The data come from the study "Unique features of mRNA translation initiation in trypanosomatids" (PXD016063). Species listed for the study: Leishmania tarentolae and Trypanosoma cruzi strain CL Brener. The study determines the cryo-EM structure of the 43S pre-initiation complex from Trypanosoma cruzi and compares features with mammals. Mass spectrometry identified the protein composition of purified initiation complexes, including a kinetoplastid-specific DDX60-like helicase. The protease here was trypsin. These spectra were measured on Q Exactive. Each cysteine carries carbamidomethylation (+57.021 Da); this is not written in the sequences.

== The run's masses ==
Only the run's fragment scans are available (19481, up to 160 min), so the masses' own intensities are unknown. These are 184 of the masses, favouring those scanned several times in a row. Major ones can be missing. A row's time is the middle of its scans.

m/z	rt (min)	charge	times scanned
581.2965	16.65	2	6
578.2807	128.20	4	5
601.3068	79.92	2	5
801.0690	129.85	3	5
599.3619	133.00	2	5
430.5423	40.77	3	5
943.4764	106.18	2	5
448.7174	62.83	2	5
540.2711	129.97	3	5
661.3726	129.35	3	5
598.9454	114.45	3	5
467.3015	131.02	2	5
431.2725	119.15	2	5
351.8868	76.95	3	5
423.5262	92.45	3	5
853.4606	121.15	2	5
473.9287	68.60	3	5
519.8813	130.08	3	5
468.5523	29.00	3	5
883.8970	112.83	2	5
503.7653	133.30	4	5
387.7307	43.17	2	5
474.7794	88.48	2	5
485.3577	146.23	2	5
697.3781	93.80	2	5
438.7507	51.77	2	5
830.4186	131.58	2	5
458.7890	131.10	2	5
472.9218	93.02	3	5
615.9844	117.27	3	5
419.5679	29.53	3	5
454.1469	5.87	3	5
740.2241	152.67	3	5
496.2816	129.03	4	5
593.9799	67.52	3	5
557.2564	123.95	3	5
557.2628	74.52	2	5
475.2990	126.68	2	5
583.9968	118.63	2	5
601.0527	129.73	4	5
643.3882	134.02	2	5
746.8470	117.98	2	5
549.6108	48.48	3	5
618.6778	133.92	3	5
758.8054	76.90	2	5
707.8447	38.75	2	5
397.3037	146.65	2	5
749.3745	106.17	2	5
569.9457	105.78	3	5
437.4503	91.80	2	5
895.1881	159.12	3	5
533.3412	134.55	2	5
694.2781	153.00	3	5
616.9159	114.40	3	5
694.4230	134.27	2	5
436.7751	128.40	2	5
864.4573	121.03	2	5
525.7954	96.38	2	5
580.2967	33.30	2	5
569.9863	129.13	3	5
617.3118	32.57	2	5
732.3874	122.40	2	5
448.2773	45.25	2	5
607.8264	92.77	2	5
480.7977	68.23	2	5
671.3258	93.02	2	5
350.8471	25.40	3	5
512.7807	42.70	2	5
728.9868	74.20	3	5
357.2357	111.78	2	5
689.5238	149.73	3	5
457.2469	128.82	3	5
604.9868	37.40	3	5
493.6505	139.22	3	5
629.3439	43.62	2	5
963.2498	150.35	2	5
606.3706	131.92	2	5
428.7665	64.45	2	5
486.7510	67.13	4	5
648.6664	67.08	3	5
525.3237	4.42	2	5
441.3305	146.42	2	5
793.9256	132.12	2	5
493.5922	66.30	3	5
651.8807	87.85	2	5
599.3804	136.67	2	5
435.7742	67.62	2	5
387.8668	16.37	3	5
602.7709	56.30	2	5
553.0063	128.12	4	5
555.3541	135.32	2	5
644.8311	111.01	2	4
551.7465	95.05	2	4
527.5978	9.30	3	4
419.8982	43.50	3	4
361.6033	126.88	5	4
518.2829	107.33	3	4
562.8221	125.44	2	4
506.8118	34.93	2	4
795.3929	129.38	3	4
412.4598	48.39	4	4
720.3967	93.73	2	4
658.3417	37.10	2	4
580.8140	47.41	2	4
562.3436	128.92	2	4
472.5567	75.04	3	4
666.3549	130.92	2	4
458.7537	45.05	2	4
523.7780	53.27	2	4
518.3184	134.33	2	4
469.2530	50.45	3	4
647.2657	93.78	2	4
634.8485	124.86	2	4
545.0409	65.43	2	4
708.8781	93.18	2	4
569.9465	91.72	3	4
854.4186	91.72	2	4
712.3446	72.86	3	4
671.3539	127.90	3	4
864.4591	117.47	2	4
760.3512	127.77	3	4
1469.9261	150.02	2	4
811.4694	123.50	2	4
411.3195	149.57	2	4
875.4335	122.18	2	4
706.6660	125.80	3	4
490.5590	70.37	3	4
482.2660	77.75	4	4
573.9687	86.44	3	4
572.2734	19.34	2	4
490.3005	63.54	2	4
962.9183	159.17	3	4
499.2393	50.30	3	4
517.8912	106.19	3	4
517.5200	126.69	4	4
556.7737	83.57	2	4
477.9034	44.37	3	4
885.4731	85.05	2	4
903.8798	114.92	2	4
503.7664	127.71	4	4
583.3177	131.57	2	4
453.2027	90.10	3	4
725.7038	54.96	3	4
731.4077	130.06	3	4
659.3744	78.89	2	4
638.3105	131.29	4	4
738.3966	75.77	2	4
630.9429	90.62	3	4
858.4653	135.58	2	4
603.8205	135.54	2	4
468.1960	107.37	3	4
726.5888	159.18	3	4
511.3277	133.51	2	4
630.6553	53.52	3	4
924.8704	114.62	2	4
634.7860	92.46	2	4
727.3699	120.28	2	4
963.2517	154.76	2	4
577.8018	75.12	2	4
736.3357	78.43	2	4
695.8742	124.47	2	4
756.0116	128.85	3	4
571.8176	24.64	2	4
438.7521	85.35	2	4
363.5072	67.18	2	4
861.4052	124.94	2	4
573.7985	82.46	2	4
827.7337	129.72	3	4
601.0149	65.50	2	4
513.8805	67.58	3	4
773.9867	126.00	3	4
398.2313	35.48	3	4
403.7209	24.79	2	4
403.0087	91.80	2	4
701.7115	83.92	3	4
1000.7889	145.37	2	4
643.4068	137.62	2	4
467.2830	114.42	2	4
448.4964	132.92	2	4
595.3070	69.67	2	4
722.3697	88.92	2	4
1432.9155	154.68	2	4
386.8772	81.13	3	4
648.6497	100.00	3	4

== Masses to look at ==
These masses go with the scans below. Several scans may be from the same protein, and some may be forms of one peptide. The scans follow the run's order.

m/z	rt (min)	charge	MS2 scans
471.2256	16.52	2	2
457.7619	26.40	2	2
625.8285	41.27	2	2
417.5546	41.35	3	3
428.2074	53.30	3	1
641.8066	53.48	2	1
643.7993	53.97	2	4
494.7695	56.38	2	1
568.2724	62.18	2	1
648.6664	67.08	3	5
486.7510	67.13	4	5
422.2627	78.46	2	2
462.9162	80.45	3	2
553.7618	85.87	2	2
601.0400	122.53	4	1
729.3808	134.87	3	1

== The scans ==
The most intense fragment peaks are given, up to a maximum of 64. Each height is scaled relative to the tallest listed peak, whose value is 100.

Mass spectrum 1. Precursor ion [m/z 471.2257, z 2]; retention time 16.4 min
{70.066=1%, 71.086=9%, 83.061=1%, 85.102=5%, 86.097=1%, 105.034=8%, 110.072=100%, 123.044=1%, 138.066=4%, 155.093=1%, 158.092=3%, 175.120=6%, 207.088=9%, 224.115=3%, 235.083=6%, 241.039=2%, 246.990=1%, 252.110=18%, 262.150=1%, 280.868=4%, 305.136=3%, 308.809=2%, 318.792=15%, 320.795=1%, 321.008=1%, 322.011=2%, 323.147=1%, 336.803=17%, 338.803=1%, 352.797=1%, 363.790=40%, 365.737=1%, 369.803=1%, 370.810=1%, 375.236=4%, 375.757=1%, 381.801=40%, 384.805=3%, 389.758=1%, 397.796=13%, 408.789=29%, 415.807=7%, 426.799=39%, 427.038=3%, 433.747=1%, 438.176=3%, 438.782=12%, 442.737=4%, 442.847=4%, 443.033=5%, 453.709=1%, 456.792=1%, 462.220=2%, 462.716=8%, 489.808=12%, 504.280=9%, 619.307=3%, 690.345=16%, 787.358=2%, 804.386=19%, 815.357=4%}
Top hit: HNADELSR
Reliability: secure, 99%
Protein: Eukaryotic translation initiation factor 3 subunit h (Tc00.1047053508543.100, Q4DSJ1, Trypanosoma cruzi)
Fragment assignments:
immonium L/I	86.097
immonium H	110.072
y1-NH3	158.092
y1	175.120
a2	224.115
b2-NH3	235.083
b2	252.110
y2	262.150
b3-H2O	305.136
b3	323.147
y3	375.236
b4	438.176
parent-H2O^2	462.220
parent-NH3^2	462.716
y4	504.280
y5	619.307
y6	690.345
y7-NH3	787.358
y7	804.386

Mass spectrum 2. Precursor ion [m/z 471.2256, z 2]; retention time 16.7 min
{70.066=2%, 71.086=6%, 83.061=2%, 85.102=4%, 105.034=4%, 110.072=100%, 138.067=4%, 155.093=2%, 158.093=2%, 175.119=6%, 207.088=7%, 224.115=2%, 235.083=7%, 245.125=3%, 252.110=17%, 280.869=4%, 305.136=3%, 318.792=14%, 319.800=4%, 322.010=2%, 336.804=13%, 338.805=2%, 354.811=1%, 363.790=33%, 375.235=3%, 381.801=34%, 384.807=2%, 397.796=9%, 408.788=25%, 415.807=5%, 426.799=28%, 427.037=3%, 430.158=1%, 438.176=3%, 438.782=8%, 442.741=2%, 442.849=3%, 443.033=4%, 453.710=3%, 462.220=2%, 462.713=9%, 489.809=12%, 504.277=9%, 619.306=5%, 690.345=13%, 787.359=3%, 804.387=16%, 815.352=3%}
The same precursor as scan 1 and at about the same time. Recurring here: scan 1's b2, b4, y1, y3, y4, y5, y6 and y7.
Top hit: HNADELSR
Reliability: secure, 99%
Protein: Eukaryotic translation initiation factor 3 subunit h (Tc00.1047053508543.100, Q4DSJ1, Trypanosoma cruzi)
Fragment assignments:
immonium H	110.072
y1-NH3	158.093
y1	175.119
a2	224.115
b2-NH3	235.083
y2-NH3	245.125
b2	252.110
b3-H2O	305.136
y3	375.235
internal NADE	430.158
b4	438.176
parent-H2O^2	462.220
parent-NH3^2	462.713
y4	504.277
y5	619.306
y6	690.345
y7-NH3	787.359
y7	804.387

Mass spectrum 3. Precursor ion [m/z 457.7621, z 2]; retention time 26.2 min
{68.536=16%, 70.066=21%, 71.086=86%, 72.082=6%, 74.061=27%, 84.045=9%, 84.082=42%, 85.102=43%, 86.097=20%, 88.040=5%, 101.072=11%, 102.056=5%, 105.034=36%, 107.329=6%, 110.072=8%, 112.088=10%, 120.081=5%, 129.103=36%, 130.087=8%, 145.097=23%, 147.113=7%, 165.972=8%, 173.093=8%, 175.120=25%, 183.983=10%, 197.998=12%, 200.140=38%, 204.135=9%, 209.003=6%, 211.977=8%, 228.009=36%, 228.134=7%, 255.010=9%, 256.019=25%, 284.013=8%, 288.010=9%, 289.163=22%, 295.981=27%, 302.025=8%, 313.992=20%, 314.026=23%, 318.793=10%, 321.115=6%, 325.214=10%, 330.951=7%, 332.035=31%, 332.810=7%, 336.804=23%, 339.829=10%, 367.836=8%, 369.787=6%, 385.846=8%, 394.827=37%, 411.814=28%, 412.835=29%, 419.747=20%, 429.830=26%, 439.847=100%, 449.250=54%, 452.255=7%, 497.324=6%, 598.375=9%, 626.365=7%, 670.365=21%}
Top hit: no confident match

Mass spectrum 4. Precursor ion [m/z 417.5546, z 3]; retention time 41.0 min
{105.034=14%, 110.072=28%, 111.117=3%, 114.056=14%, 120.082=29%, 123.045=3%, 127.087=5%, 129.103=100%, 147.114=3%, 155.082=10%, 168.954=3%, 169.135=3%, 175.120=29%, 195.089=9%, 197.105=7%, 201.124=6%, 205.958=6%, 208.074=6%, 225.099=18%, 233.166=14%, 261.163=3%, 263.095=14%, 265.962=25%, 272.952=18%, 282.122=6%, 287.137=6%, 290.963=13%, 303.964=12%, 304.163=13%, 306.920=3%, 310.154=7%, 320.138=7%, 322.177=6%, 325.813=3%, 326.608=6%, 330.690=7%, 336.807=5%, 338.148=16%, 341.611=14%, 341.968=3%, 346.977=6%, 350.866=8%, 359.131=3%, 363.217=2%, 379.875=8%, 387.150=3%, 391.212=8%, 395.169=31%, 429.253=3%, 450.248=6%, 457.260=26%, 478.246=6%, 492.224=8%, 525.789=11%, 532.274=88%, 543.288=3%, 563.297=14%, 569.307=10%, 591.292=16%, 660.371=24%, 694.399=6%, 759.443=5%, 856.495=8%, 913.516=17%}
Top hit: [+42.0106]-ASHGPVKDIER
Reliability: secure, 99%
Protein: Elongation initiation factor 2 alpha subunit, putative (Tc00.1047053508153.730, Q4E620, Trypanosoma cruzi)
Fragment assignments:
immonium H	110.072
b1	114.056
internal GP-CO	127.087
internal GP	155.082
y1	175.120
internal HG	195.089
internal SH-CO	197.105
internal SH	225.099
internal SHG	282.122
y2-NH3	287.137
y2	304.163
a3	310.154
b3-H2O	320.138
y5-NH3^2	322.177
y5^2	330.690
b3	338.148
y10^3	379.875
internal HGPV	391.212
b4	395.169
y8^2	457.260
b5	492.224
y9^2	525.789
y4	532.274
a6	563.297
y10^2	569.307
b6	591.292
y5	660.371
y6	759.443
y7	856.495
y8	913.516

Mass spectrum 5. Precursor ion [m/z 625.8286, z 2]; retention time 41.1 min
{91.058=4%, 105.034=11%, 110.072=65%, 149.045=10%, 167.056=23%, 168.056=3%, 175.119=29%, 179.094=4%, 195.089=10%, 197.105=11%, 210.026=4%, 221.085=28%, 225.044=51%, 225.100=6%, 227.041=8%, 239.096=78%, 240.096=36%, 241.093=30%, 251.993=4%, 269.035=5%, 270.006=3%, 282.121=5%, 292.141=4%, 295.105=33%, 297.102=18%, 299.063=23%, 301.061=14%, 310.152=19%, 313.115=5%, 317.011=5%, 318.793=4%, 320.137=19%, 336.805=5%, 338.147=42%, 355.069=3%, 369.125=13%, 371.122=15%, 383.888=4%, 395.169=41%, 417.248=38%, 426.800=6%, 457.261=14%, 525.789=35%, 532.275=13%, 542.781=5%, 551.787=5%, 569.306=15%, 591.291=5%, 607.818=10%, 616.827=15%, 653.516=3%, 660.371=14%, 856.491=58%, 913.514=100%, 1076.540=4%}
Same neutral mass as scan 4, in a different charge state and at about the same time. The peaks in common include that scan's y1, y4, y5, y7, y8, y8^2, y9^2 and y10^2.
Top hit: [+42.0106]-ASHGPVKDIER
Reliability: secure, 99%
Protein: Elongation initiation factor 2 alpha subunit, putative (Tc00.1047053508153.730, Q4E620, Trypanosoma cruzi)
Fragment assignments:
immonium H	110.072
y1	175.119
internal HG	195.089
internal SH-CO	197.105
internal SH	225.100
internal SHG	282.121
internal HGP	292.141
a3	310.152
b3-H2O	320.137
b3	338.147
b4	395.169
y3	417.248
y8^2	457.261
y9^2	525.789
y4	532.275
y10^2	569.306
b6	591.291
parent-H2O^2	616.827
y5	660.371
y7	856.491
y8	913.514
b10	1076.540

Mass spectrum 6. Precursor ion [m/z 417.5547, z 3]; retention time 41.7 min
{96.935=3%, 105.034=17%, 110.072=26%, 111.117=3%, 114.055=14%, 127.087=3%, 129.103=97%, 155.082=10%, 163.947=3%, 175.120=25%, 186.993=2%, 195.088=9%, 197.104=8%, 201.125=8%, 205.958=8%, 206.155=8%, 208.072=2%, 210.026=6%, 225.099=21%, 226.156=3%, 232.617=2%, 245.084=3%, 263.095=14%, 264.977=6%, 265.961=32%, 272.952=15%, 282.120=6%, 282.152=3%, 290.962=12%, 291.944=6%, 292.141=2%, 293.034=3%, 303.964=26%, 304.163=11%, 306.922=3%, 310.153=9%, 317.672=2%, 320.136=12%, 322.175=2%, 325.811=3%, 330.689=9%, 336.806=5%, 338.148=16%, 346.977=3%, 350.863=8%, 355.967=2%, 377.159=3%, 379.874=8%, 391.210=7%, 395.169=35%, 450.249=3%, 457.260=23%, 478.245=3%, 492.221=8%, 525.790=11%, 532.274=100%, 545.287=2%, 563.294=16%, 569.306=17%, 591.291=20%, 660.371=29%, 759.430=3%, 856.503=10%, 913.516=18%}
The same precursor as scan 4. Recurring here: that scan's y4, y5, y5^2, y8, y8^2, y9^2, y10^2 and y10^3.
Top hit: [+42.0106]-ASHGPVKDIER
Reliability: secure, 99%
Protein: Elongation initiation factor 2 alpha subunit, putative (Tc00.1047053508153.730, Q4E620, Trypanosoma cruzi)
Fragment assignments:
immonium H	110.072
b1	114.055
internal GP-CO	127.087
internal GP	155.082
y1	175.120
internal HG	195.088
internal SH-CO	197.104
internal SH	225.099
internal SHG	282.120
internal HGP	292.141
y2	304.163
a3	310.153
b3-H2O	320.136
y5-NH3^2	322.175
y5^2	330.689
b3	338.148
y9^3	350.863
b4-H2O	377.159
y10^3	379.874
internal HGPV	391.210
b4	395.169
y8^2	457.260
b5	492.221
y9^2	525.790
y4	532.274
a6	563.294
y10^2	569.306
b6	591.291
y5	660.371
y8	913.516

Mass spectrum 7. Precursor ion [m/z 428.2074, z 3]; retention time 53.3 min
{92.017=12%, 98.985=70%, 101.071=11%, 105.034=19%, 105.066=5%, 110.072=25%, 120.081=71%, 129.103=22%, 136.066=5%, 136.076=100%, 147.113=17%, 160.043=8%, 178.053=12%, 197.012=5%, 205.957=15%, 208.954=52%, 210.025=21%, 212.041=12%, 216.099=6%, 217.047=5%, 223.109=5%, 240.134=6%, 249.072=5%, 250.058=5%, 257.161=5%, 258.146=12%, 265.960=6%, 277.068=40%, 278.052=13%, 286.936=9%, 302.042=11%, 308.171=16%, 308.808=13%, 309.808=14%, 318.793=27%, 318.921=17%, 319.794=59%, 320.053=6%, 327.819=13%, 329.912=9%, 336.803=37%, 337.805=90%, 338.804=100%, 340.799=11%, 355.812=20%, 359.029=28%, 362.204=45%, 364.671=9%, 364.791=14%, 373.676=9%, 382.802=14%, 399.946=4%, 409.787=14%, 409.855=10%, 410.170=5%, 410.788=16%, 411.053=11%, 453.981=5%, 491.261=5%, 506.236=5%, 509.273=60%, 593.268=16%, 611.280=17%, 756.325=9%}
Top hit: GLHSESYFSQK
Reliability: secure, 99%
Protein: Eukaryotic translation initiation factor 3 subunit h (Tc00.1047053508543.100, Q4DSJ1, Trypanosoma cruzi)
Fragment assignments:
immonium Q	101.071
immonium H	110.072
immonium F	120.081
y1-H2O	129.103
immonium Y	136.076
y1	147.113
y2-H2O	257.161
y2-NH3	258.146
b3	308.171
y3	362.204
y4-H2O	491.261
b5-H2O	506.236
y4	509.273
b6-H2O	593.268
b6	611.280

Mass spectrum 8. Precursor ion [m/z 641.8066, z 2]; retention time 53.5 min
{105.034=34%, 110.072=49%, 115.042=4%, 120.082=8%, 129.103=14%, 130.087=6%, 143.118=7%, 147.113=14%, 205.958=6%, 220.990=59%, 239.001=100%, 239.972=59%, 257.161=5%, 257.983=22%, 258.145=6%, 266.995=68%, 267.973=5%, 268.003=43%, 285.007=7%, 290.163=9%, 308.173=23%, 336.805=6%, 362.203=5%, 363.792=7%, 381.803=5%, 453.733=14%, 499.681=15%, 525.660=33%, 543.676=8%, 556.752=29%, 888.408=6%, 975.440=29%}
The same neutral mass as scan 7, at another charge and at about the same time. Shared peaks include scan 7's b3, y1 and y3.
Top hit: GLHSESYFSQK
Reliability: secure, 99%
Protein: Eukaryotic translation initiation factor 3 subunit h (Tc00.1047053508543.100, Q4DSJ1, Trypanosoma cruzi)
Fragment assignments:
immonium H	110.072
immonium F	120.082
y1-H2O	129.103
y1-NH3	130.087
a2	143.118
y1	147.113
y2-H2O	257.161
y2-NH3	258.145
b3-H2O	290.163
b3	308.173
y3	362.203
y9^2	556.752
y7	888.408
y8	975.440

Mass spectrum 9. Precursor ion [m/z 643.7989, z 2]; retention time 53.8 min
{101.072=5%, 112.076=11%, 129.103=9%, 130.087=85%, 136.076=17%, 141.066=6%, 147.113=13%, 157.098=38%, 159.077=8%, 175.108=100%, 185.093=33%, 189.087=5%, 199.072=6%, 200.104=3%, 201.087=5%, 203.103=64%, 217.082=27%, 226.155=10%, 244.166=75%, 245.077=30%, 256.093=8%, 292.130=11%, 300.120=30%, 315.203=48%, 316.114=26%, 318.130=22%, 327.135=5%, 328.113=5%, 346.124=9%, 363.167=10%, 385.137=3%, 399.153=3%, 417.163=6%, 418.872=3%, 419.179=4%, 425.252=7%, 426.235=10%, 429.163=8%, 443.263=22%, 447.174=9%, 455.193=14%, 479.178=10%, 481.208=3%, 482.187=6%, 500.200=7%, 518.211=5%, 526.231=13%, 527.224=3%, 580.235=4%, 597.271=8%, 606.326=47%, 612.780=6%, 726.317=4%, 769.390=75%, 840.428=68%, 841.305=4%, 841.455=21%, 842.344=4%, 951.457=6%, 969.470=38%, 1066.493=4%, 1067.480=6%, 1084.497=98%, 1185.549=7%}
Top hit: TTDEAYYQAPK
Reliability: secure, 99%
Protein: Elongation initiation factor 2 alpha subunit, putative (Tc00.1047053508153.730, Q4E620, Trypanosoma cruzi)
Fragment assignments:
immonium Q	101.072
y1-H2O	129.103
y1-NH3	130.087
immonium Y	136.076
y1	147.113
a2	175.108
b2-H2O	185.093
internal TD-CO	189.087
internal TD-H2O	199.072
internal QA	200.104
internal EA	201.087
b2	203.103
internal TD	217.082
y2-H2O	226.155
y2	244.166
internal DE	245.077
internal YQ	292.130
b3-H2O	300.120
y3	315.203
internal DEA	316.114
b3	318.130
internal YY	327.135
internal TDE-H2O	328.113
internal TDE	346.124
internal YQA	363.167
internal TDEA	417.163
a4	419.179
y4-H2O	425.252
y4-NH3	426.235
b4-H2O	429.163
y4	443.263
b4	447.174
internal YYQ	455.193
internal DEAY	479.178
b5-H2O	500.200
b5	518.211
internal AYYQ	526.231
y5	606.326
y6	769.390
y7	840.428
y8-H2O	951.457
y8	969.470
y9-H2O	1066.493
y9-NH3	1067.480
y9	1084.497
y10	1185.549

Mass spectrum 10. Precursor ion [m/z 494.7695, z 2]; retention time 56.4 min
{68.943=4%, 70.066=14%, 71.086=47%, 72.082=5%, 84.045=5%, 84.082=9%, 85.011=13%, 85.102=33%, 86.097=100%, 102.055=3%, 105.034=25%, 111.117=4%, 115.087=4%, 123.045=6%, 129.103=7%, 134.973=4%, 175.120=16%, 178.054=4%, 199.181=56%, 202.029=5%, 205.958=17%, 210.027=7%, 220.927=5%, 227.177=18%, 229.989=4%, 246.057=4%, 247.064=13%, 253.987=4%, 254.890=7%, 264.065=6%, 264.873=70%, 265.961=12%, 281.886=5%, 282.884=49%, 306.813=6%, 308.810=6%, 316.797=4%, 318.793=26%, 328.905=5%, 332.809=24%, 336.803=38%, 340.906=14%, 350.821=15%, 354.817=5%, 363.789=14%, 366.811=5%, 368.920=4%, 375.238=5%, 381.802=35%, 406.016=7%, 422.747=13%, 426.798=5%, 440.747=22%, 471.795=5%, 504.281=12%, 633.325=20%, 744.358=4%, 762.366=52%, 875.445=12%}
Top hit: LLEEETVR
Reliability: secure, 99%
Protein: Uncharacterized protein (Tc00.1047053507049.150, Q4DPW8, Trypanosoma cruzi)
Fragment assignments:
immonium V	72.082
immonium E-H2O	84.045
immonium L/I	86.097
immonium E	102.055
y1	175.120
a2	199.181
b2	227.177
y3	375.238
y4	504.281
y5	633.325
y6-H2O	744.358
y6	762.366
y7	875.445

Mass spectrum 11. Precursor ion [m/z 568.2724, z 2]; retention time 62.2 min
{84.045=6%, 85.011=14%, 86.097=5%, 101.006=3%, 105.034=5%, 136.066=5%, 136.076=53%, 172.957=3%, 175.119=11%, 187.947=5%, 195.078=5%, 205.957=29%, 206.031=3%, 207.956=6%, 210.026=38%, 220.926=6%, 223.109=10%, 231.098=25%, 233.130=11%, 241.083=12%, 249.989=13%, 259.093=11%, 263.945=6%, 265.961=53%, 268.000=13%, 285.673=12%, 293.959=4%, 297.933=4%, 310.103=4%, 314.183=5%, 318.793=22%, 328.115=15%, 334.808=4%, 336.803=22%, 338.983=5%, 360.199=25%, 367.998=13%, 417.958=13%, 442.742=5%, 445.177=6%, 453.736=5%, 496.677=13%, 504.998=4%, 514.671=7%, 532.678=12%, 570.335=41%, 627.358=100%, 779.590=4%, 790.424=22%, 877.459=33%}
Top hit: EESYGPLGQR
Reliability: secure, 99%
Protein: Eukaryotic translation initiation factor 3 subunit h (Tc00.1047053508543.100, Q4DSJ1, Trypanosoma cruzi)
Fragment assignments:
immonium E-H2O	84.045
immonium L/I	86.097
immonium Y	136.076
y1	175.119
a2	231.098
b2-H2O	241.083
b2	259.093
y5^2	285.673
y6^2	314.183
b3-H2O	328.115
y3	360.199
y5	570.335
y6	627.358
y7	790.424
y8	877.459

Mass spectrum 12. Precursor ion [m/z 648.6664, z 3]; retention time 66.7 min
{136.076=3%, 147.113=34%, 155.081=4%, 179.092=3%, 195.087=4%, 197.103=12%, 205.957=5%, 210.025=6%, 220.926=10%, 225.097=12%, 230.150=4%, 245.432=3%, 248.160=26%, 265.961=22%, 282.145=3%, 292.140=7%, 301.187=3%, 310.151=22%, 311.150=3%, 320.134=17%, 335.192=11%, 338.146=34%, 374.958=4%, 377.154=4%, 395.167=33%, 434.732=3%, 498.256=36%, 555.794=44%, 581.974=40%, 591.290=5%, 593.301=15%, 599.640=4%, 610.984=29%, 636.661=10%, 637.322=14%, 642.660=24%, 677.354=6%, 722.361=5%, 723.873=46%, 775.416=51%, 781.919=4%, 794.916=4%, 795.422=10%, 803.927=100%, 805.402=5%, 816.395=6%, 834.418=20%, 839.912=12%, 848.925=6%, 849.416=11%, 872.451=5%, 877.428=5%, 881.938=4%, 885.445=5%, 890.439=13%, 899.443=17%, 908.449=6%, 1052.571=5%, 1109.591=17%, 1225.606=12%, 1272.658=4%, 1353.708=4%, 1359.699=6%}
Relative to scan 5, this peptide measures about 693.33 Da heavier. Recurring here: that scan's b3, b4 and b6. Shifted by that mass, divided by the ion's charge: that scan's y4 to 1225.606 (y10 here), y5 to 1353.708 (y11 here), y8^2 to 803.927 (y14^2 here), y9^2 to 872.451 (y15^2 here).
Top hit: [+42.0106]-ASHGPVKDIERVDYSTK
Reliability: secure, 99%
Protein: Elongation initiation factor 2 alpha subunit, putative (Tc00.1047053508153.730, Q4E620, Trypanosoma cruzi)
Fragment assignments:
immonium Y	136.076
y1	147.113
internal GP	155.081
internal HG	195.087
internal SH-CO	197.103
internal SH	225.097
y2-H2O	230.150
y2	248.160
internal HGP	292.140
a3	310.151
b3-H2O	320.134
y3	335.192
b3	338.146
b4-H2O	377.154
b4	395.167
y7^2	434.732
y4	498.256
y9^2	555.794
y15^3	581.974
b6	591.290
y16^3	610.984
parent-H2O^3	642.660
y11^2	677.354
b13^2	723.873
y13^2	775.416
y14-H2O^2	794.916
y14^2	803.927
b14^2	805.402
b8-H2O	816.395
b8	834.418
b15-H2O^2	839.912
b15^2	848.925
y15^2	872.451
b16-H2O^2	890.439
b16^2	899.443
y10	1225.606
y11	1353.708

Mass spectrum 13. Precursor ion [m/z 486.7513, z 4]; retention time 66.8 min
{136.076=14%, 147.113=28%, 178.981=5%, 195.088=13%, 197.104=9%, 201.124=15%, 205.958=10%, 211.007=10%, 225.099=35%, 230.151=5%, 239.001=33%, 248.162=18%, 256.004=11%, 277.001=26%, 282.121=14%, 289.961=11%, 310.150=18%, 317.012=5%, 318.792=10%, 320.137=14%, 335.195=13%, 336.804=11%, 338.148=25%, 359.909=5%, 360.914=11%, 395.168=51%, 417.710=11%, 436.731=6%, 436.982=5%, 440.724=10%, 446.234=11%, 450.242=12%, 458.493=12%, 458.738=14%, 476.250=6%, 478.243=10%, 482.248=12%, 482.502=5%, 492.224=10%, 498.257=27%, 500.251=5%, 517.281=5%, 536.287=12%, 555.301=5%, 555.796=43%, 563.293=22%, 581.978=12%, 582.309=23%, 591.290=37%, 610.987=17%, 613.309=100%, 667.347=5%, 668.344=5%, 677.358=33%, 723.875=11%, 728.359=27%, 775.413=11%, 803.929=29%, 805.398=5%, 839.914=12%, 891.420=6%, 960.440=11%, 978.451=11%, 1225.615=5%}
The same neutral mass as scan 12, at another charge and at about the same time. Recurring here: that scan's y4, y9^2, y10, y11^2, y13^2, y14^2, y15^3 and y16^3.
Top hit: [+42.0106]-ASHGPVKDIERVDYSTK
Reliability: secure, 99%
Protein: Elongation initiation factor 2 alpha subunit, putative (Tc00.1047053508153.730, Q4E620, Trypanosoma cruzi)
Fragment assignments:
immonium Y	136.076
y1	147.113
internal HG	195.088
internal SH-CO	197.104
internal SH	225.099
y2-H2O	230.151
y2	248.162
internal SHG	282.121
a3	310.150
b3-H2O	320.137
y3	335.195
b3	338.148
b4	395.168
b8^2	417.710
y15^4	436.731
y15^4 M+1	436.982
y16^4	458.493
parent-H2O^4	482.248
parent-NH3^4	482.502
b5	492.224
y4	498.257
internal ERVD	500.251
y13^3	517.281
y14^3	536.287
y9^2	555.796
a6	563.293
y15^3	581.978
y15^3 M+1	582.309
b6	591.290
y16^3	610.987
y10^2	613.309
y11^2	677.358
b13^2	723.875
y13^2	775.413
y14^2	803.929
b14^2	805.398
b15-H2O^2	839.914
y10	1225.615

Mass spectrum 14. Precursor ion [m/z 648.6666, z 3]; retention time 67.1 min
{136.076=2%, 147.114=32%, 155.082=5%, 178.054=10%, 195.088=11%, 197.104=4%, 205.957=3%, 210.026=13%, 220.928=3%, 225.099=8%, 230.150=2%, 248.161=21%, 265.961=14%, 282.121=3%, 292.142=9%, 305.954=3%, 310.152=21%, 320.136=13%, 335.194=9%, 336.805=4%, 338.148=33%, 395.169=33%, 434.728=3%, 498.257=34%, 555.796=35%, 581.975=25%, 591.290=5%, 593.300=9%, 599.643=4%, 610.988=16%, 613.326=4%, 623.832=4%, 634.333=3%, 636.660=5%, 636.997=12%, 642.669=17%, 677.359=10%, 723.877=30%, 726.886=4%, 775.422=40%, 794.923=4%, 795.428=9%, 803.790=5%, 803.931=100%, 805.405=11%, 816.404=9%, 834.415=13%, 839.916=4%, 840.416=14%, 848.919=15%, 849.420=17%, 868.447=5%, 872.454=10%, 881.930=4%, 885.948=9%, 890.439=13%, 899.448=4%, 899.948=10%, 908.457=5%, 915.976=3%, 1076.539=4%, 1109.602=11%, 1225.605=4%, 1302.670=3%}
The same precursor as scan 12 and at about the same time. Recurring here: scan 12's y9^2, y10, y11^2, y13^2, y14^2, y15^2, y15^3 and y16^3.
Top hit: [+42.0106]-ASHGPVKDIERVDYSTK
Reliability: secure, 99%
Protein: Elongation initiation factor 2 alpha subunit, putative (Tc00.1047053508153.730, Q4E620, Trypanosoma cruzi)
Fragment assignments:
immonium Y	136.076
y1	147.114
internal GP	155.082
internal HG	195.088
internal SH-CO	197.104
internal SH	225.099
y2-H2O	230.150
y2	248.161
internal SHG	282.121
internal HGP	292.142
a3	310.152
b3-H2O	320.136
y3	335.194
b3	338.148
b4	395.169
y7^2	434.728
y4	498.257
y9^2	555.796
y15^3	581.975
b6	591.290
y16^3	610.988
parent-H2O^3	642.669
y11^2	677.359
b13^2	723.877
y12^2	726.886
y13^2	775.422
y14-H2O^2	794.923
y14^2	803.931
b14^2	805.405
b8-H2O	816.404
b8	834.415
b15-H2O^2	839.916
b15-NH3^2	840.416
b15^2	848.919
b15^2 M+1	849.420
y7	868.447
y15^2	872.454
b16-H2O^2	890.439
b16^2	899.448
y16^2	915.976
b10	1076.539
y10	1225.605

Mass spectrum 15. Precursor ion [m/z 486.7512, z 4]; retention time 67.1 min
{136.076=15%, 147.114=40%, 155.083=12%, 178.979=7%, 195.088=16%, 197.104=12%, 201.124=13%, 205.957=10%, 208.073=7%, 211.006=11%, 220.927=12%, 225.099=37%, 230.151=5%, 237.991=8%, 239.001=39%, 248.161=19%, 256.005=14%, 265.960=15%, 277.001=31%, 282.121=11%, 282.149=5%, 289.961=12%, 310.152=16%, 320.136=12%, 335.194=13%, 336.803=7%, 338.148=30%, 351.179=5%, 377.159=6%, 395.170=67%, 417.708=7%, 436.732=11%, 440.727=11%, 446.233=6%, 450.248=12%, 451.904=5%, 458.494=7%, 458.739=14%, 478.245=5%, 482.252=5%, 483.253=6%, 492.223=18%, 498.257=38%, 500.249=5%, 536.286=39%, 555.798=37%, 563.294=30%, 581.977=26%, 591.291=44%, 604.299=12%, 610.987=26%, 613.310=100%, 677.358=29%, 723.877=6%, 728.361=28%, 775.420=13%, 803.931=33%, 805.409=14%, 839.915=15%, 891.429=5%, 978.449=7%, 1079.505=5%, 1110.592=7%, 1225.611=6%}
Same precursor as scan 13 and at about the same time. Recurring here: that scan's y11^2, y13^2, y14^2, y14^3, y15^3, y15^4, y16^3 and y16^4.
Top hit: [+42.0106]-ASHGPVKDIERVDYSTK
Reliability: secure, 99%
Protein: Elongation initiation factor 2 alpha subunit, putative (Tc00.1047053508153.730, Q4E620, Trypanosoma cruzi)
Fragment assignments:
immonium Y	136.076
y1	147.114
internal GP	155.083
internal HG	195.088
internal SH-CO	197.104
internal SH	225.099
y2-H2O	230.151
y2	248.161
internal SHG	282.121
a3	310.152
b3-H2O	320.136
y3	335.194
b3	338.148
b4-H2O	377.159
b4	395.170
b8^2	417.708
y15^4	436.732
y11^3	451.904
y16^4	458.494
parent-H2O^4	482.252
b5	492.223
y4	498.257
internal ERVD	500.249
y14^3	536.286
y9^2	555.798
a6	563.294
y15^3	581.977
b6	591.291
y10-H2O^2	604.299
y16^3	610.987
y10^2	613.310
y11^2	677.358
b13^2	723.877
y13^2	775.420
y14^2	803.931
b14^2	805.409
b15-H2O^2	839.915
y9	1110.592
y10	1225.611

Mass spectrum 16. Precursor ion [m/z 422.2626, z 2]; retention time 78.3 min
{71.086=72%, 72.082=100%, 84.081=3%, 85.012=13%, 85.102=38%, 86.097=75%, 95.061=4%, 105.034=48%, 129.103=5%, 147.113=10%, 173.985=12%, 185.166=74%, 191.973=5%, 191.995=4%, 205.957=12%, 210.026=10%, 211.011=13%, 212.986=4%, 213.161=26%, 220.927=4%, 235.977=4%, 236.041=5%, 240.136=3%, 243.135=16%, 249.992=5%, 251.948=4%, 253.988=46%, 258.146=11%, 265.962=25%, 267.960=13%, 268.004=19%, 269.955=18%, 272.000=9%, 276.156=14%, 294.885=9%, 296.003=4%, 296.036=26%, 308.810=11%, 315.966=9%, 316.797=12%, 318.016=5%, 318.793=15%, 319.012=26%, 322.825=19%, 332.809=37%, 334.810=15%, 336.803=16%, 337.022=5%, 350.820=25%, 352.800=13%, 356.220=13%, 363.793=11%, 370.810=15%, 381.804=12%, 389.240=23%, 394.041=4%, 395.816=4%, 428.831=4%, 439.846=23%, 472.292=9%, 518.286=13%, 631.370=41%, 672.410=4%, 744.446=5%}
Top hit: VLIELEK
Reliability: secure, 99%
Protein: Elongation initiation factor 2 alpha subunit, putative (Tc00.1047053508153.730, Q4E620, Trypanosoma cruzi)
Fragment assignments:
immonium V	72.082
immonium K-NH3	84.081
immonium L/I	86.097
y1-H2O	129.103
y1	147.113
a2	185.166
b2	213.161
y2-H2O	258.146
y2	276.156
internal LIE	356.220
y3	389.240
y4	518.286
y5	631.370
y6	744.446

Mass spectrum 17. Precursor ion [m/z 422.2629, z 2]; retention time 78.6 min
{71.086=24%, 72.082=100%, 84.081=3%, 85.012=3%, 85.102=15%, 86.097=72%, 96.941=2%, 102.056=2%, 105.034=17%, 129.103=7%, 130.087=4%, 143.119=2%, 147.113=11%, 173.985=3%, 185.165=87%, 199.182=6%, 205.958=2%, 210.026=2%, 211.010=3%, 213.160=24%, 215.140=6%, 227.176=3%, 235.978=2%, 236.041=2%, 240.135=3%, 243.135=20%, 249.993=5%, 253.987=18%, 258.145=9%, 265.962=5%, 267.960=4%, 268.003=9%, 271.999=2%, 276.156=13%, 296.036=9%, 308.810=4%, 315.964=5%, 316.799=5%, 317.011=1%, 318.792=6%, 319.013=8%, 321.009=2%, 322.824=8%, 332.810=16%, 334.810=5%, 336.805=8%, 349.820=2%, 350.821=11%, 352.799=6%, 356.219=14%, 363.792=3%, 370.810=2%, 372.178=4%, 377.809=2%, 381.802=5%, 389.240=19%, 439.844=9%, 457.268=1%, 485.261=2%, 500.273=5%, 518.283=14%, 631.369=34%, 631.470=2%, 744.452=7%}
Same precursor as scan 16 and at about the same time. Shared peaks include that scan's b2, y1, y2, y3, y4, y5 and y6.
Top hit: VLIELEK
Reliability: secure, 99%
Protein: Elongation initiation factor 2 alpha subunit, putative (Tc00.1047053508153.730, Q4E620, Trypanosoma cruzi)
Fragment assignments:
immonium V	72.082
immonium K-NH3	84.081
immonium L/I	86.097
immonium E	102.056
y1-H2O	129.103
y1-NH3	130.087
y1	147.113
a2	185.165
internal LI-CO	199.182
b2	213.160
internal IE-CO	215.140
internal LI	227.176
internal IE	243.135
y2-H2O	258.145
y2	276.156
internal LIE	356.219
internal ELE	372.178
y3	389.240
internal IELE	485.261
y4-H2O	500.273
y4	518.283
y5	631.369
y6	744.452

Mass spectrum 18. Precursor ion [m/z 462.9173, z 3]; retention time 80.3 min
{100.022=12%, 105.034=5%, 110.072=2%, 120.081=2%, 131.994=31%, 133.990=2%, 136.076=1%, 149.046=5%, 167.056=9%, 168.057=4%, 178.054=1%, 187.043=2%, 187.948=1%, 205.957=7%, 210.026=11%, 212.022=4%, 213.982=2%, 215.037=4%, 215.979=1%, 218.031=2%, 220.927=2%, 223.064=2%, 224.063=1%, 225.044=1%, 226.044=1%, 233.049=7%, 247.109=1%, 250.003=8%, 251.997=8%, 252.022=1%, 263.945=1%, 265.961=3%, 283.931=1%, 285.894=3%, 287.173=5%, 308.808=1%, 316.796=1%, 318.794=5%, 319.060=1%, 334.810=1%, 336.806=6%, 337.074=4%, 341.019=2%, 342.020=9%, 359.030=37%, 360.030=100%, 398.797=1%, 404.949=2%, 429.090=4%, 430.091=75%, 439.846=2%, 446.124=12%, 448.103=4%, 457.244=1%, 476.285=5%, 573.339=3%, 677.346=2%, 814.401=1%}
Top hit: [-17.0265]-QYFVRHPTLSR
Reliability: favoured, 65%
Protein: Elongation initiation factor 2 alpha subunit, putative (Tc00.1047053508153.730, Q4E620, Trypanosoma cruzi), if the peptide is right
Fragment assignments:
immonium H	110.072
immonium F	120.081
immonium Y	136.076
a2	247.109
y5^2	287.173
parent-NH3^3	457.244
y4	476.285
y5	573.339
b5	677.346
b6	814.401

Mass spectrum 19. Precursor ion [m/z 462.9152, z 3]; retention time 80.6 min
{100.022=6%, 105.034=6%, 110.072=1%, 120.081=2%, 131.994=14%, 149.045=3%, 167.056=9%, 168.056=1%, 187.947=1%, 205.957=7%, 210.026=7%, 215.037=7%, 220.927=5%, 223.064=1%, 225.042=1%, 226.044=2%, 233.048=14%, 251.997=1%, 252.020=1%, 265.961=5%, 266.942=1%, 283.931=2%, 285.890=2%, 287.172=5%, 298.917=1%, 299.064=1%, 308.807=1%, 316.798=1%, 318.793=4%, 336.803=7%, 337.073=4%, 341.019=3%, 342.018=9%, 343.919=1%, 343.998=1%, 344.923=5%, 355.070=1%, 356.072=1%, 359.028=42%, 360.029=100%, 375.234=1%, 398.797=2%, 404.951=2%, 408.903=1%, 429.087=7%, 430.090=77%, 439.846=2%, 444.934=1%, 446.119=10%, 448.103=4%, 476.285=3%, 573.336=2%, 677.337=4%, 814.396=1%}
Top hit: [-17.0265]-QYFVRHPTLSR
Reliability: probable, 90%
Protein: Elongation initiation factor 2 alpha subunit, putative (Tc00.1047053508153.730, Q4E620, Trypanosoma cruzi)
Fragment assignments:
immonium H	110.072
immonium F	120.081
y5^2	287.172
y3	375.234
y4	476.285
y5	573.336
b5	677.337
b6	814.396

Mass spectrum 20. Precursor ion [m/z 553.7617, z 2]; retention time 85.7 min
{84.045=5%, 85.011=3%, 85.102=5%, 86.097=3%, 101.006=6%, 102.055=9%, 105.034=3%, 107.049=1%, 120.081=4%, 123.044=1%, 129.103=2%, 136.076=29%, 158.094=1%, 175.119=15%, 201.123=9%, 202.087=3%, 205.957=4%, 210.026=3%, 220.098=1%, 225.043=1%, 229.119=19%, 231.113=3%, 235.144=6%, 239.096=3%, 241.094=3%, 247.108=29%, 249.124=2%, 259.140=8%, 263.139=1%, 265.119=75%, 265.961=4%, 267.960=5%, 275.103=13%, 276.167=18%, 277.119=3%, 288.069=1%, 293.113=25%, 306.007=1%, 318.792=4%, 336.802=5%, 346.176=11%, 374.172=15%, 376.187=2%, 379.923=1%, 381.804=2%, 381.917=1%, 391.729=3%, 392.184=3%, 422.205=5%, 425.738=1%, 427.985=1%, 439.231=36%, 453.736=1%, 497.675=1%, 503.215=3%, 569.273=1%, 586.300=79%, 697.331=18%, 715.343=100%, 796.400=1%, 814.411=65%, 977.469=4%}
Top hit: EYVEFYTR
Reliability: secure, 99%
Protein: Eukaryotic translation initiation factor 3 subunit h (Tc00.1047053508543.100, Q4DSJ1, Trypanosoma cruzi)
Fragment assignments:
immonium E-H2O	84.045
a1	102.055
immonium F	120.081
immonium Y	136.076
y1-NH3	158.094
y1	175.119
internal VE-CO	201.123
internal VE	229.119
internal YV-CO	235.144
internal EF-CO	249.124
y2-NH3	259.140
internal YV	263.139
a2	265.119
b2-H2O	275.103
y2	276.167
internal EF	277.119
b2	293.113
b3-H2O	374.172
internal VEF	376.187
b3	392.184
y3-NH3	422.205
y3	439.231
b4-H2O	503.215
y4-NH3	569.273
y4	586.300
y5-H2O	697.331
y5	715.343
y6-H2O	796.400
y6	814.411
y7	977.469

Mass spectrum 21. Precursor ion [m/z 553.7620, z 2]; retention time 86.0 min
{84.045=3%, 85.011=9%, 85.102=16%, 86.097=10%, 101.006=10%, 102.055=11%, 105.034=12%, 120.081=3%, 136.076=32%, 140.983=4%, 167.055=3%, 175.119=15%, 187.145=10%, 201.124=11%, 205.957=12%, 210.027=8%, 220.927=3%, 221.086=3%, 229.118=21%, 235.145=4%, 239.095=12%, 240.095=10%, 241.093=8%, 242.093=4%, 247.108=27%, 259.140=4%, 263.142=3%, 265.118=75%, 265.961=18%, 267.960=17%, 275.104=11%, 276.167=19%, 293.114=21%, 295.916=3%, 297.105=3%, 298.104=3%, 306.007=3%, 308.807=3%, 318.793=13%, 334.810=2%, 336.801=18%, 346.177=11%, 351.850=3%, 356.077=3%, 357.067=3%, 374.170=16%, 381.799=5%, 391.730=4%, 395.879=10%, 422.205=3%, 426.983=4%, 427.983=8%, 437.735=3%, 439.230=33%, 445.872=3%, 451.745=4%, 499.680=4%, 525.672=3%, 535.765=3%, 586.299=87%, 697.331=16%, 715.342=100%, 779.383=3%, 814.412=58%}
Same precursor as scan 20 and at about the same time. The peaks in common include that scan's b2, y1, y2, y3, y4, y5 and y6.
Top hit: EYVEFYTR
Reliability: secure, 99%
Protein: Eukaryotic translation initiation factor 3 subunit h (Tc00.1047053508543.100, Q4DSJ1, Trypanosoma cruzi)
Fragment assignments:
immonium E-H2O	84.045
a1	102.055
immonium F	120.081
immonium Y	136.076
y1	175.119
internal VE-CO	201.124
internal VE	229.118
internal YV-CO	235.145
y2-NH3	259.140
internal YV	263.142
a2	265.118
b2-H2O	275.104
y2	276.167
b2	293.114
b3-H2O	374.170
y3-NH3	422.205
y3	439.230
y4	586.299
y5-H2O	697.331
y5	715.342
y6	814.412

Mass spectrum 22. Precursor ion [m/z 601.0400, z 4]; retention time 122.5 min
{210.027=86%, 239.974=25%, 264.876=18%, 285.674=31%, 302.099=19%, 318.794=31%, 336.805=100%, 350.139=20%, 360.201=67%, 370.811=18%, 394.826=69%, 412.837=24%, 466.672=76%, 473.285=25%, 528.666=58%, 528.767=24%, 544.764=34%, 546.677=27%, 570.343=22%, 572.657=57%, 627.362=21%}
Top hit: GLHSESYFSQKEESYGPLGQR as its M+2 isotope
Reliability: uncertain, 60%
Protein: Eukaryotic translation initiation factor 3 subunit h (Tc00.1047053508543.100, Q4DSJ1, Trypanosoma cruzi), if the peptide is right
Fragment assignments:
y5^2	285.674
y3	360.201
y4	473.285
y5	570.343
y6	627.362

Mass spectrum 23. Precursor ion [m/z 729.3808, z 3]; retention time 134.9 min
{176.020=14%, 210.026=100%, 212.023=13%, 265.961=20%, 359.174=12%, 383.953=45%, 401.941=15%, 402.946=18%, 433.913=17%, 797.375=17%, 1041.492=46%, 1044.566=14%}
Top hit: KLTLTEPFNVPFDASTFEK as its M+2 isotope
Reliability: uncertain, 60%
Protein: Elongation initiation factor 2 alpha subunit, putative (Tc00.1047053508153.730, Q4E620, Trypanosoma cruzi), if the peptide is right
Fragment assignments:
internal PFN	359.174
y7	797.375
y9	1041.492
b9	1044.566

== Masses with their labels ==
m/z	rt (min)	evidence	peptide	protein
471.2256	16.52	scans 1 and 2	HNADELSR	Eukaryotic translation initiation factor 3 subunit h (Q4DSJ1)
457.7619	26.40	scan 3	unassigned	-
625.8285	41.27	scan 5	[+42.0106]-ASHGPVKDIER	Elongation initiation factor 2 alpha subunit, putative (Q4E620)
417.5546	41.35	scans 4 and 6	[+42.0106]-ASHGPVKDIER	Elongation initiation factor 2 alpha subunit, putative (Q4E620)
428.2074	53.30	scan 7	GLHSESYFSQK	Eukaryotic translation initiation factor 3 subunit h (Q4DSJ1)
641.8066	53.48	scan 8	GLHSESYFSQK	Eukaryotic translation initiation factor 3 subunit h (Q4DSJ1)
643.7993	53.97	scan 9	TTDEAYYQAPK	Elongation initiation factor 2 alpha subunit, putative (Q4E620)
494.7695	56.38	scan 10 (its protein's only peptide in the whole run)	LLEEETVR	Uncharacterized protein (Q4DPW8) (rests on one peptide)
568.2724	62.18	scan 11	EESYGPLGQR	Eukaryotic translation initiation factor 3 subunit h (Q4DSJ1)
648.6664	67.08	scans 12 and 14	[+42.0106]-ASHGPVKDIERVDYSTK	Elongation initiation factor 2 alpha subunit, putative (Q4E620)
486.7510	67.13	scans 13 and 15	[+42.0106]-ASHGPVKDIERVDYSTK	Elongation initiation factor 2 alpha subunit, putative (Q4E620)
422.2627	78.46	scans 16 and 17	VLIELEK	Elongation initiation factor 2 alpha subunit, putative (Q4E620)
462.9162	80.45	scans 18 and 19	[-17.0265]-QYFVRHPTLSR	Elongation initiation factor 2 alpha subunit, putative (Q4E620)
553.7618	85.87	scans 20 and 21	EYVEFYTR	Eukaryotic translation initiation factor 3 subunit h (Q4DSJ1)
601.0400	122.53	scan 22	GLHSESYFSQKEESYGPLGQR as its M+2 isotope (uncertain)	Eukaryotic translation initiation factor 3 subunit h (Q4DSJ1), if the peptide is right
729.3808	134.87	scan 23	KLTLTEPFNVPFDASTFEK as its M+2 isotope (uncertain)	Elongation initiation factor 2 alpha subunit, putative (Q4E620), if the peptide is right

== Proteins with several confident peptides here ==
- Scans 1, 2, 7, 8, 11, 20 and 21: 4 peptides of Eukaryotic translation initiation factor 3 subunit h (Tc00.1047053508543.100, Q4DSJ1, Trypanosoma cruzi). These scans cover residues 190-197 and 272-300 of its 334 residues. Scan 22 may belong here too.
- Scans 4, 5, 6, 9, 12, 13, 14, 15, 16, 17 and 19: 5 peptides of Elongation initiation factor 2 alpha subunit, putative (Tc00.1047053508153.730, Q4E620, Trypanosoma cruzi). These scans cover residues 2-18, 23-44 and 65-71 of its 418 residues. Scans 18 and 23 may belong here too.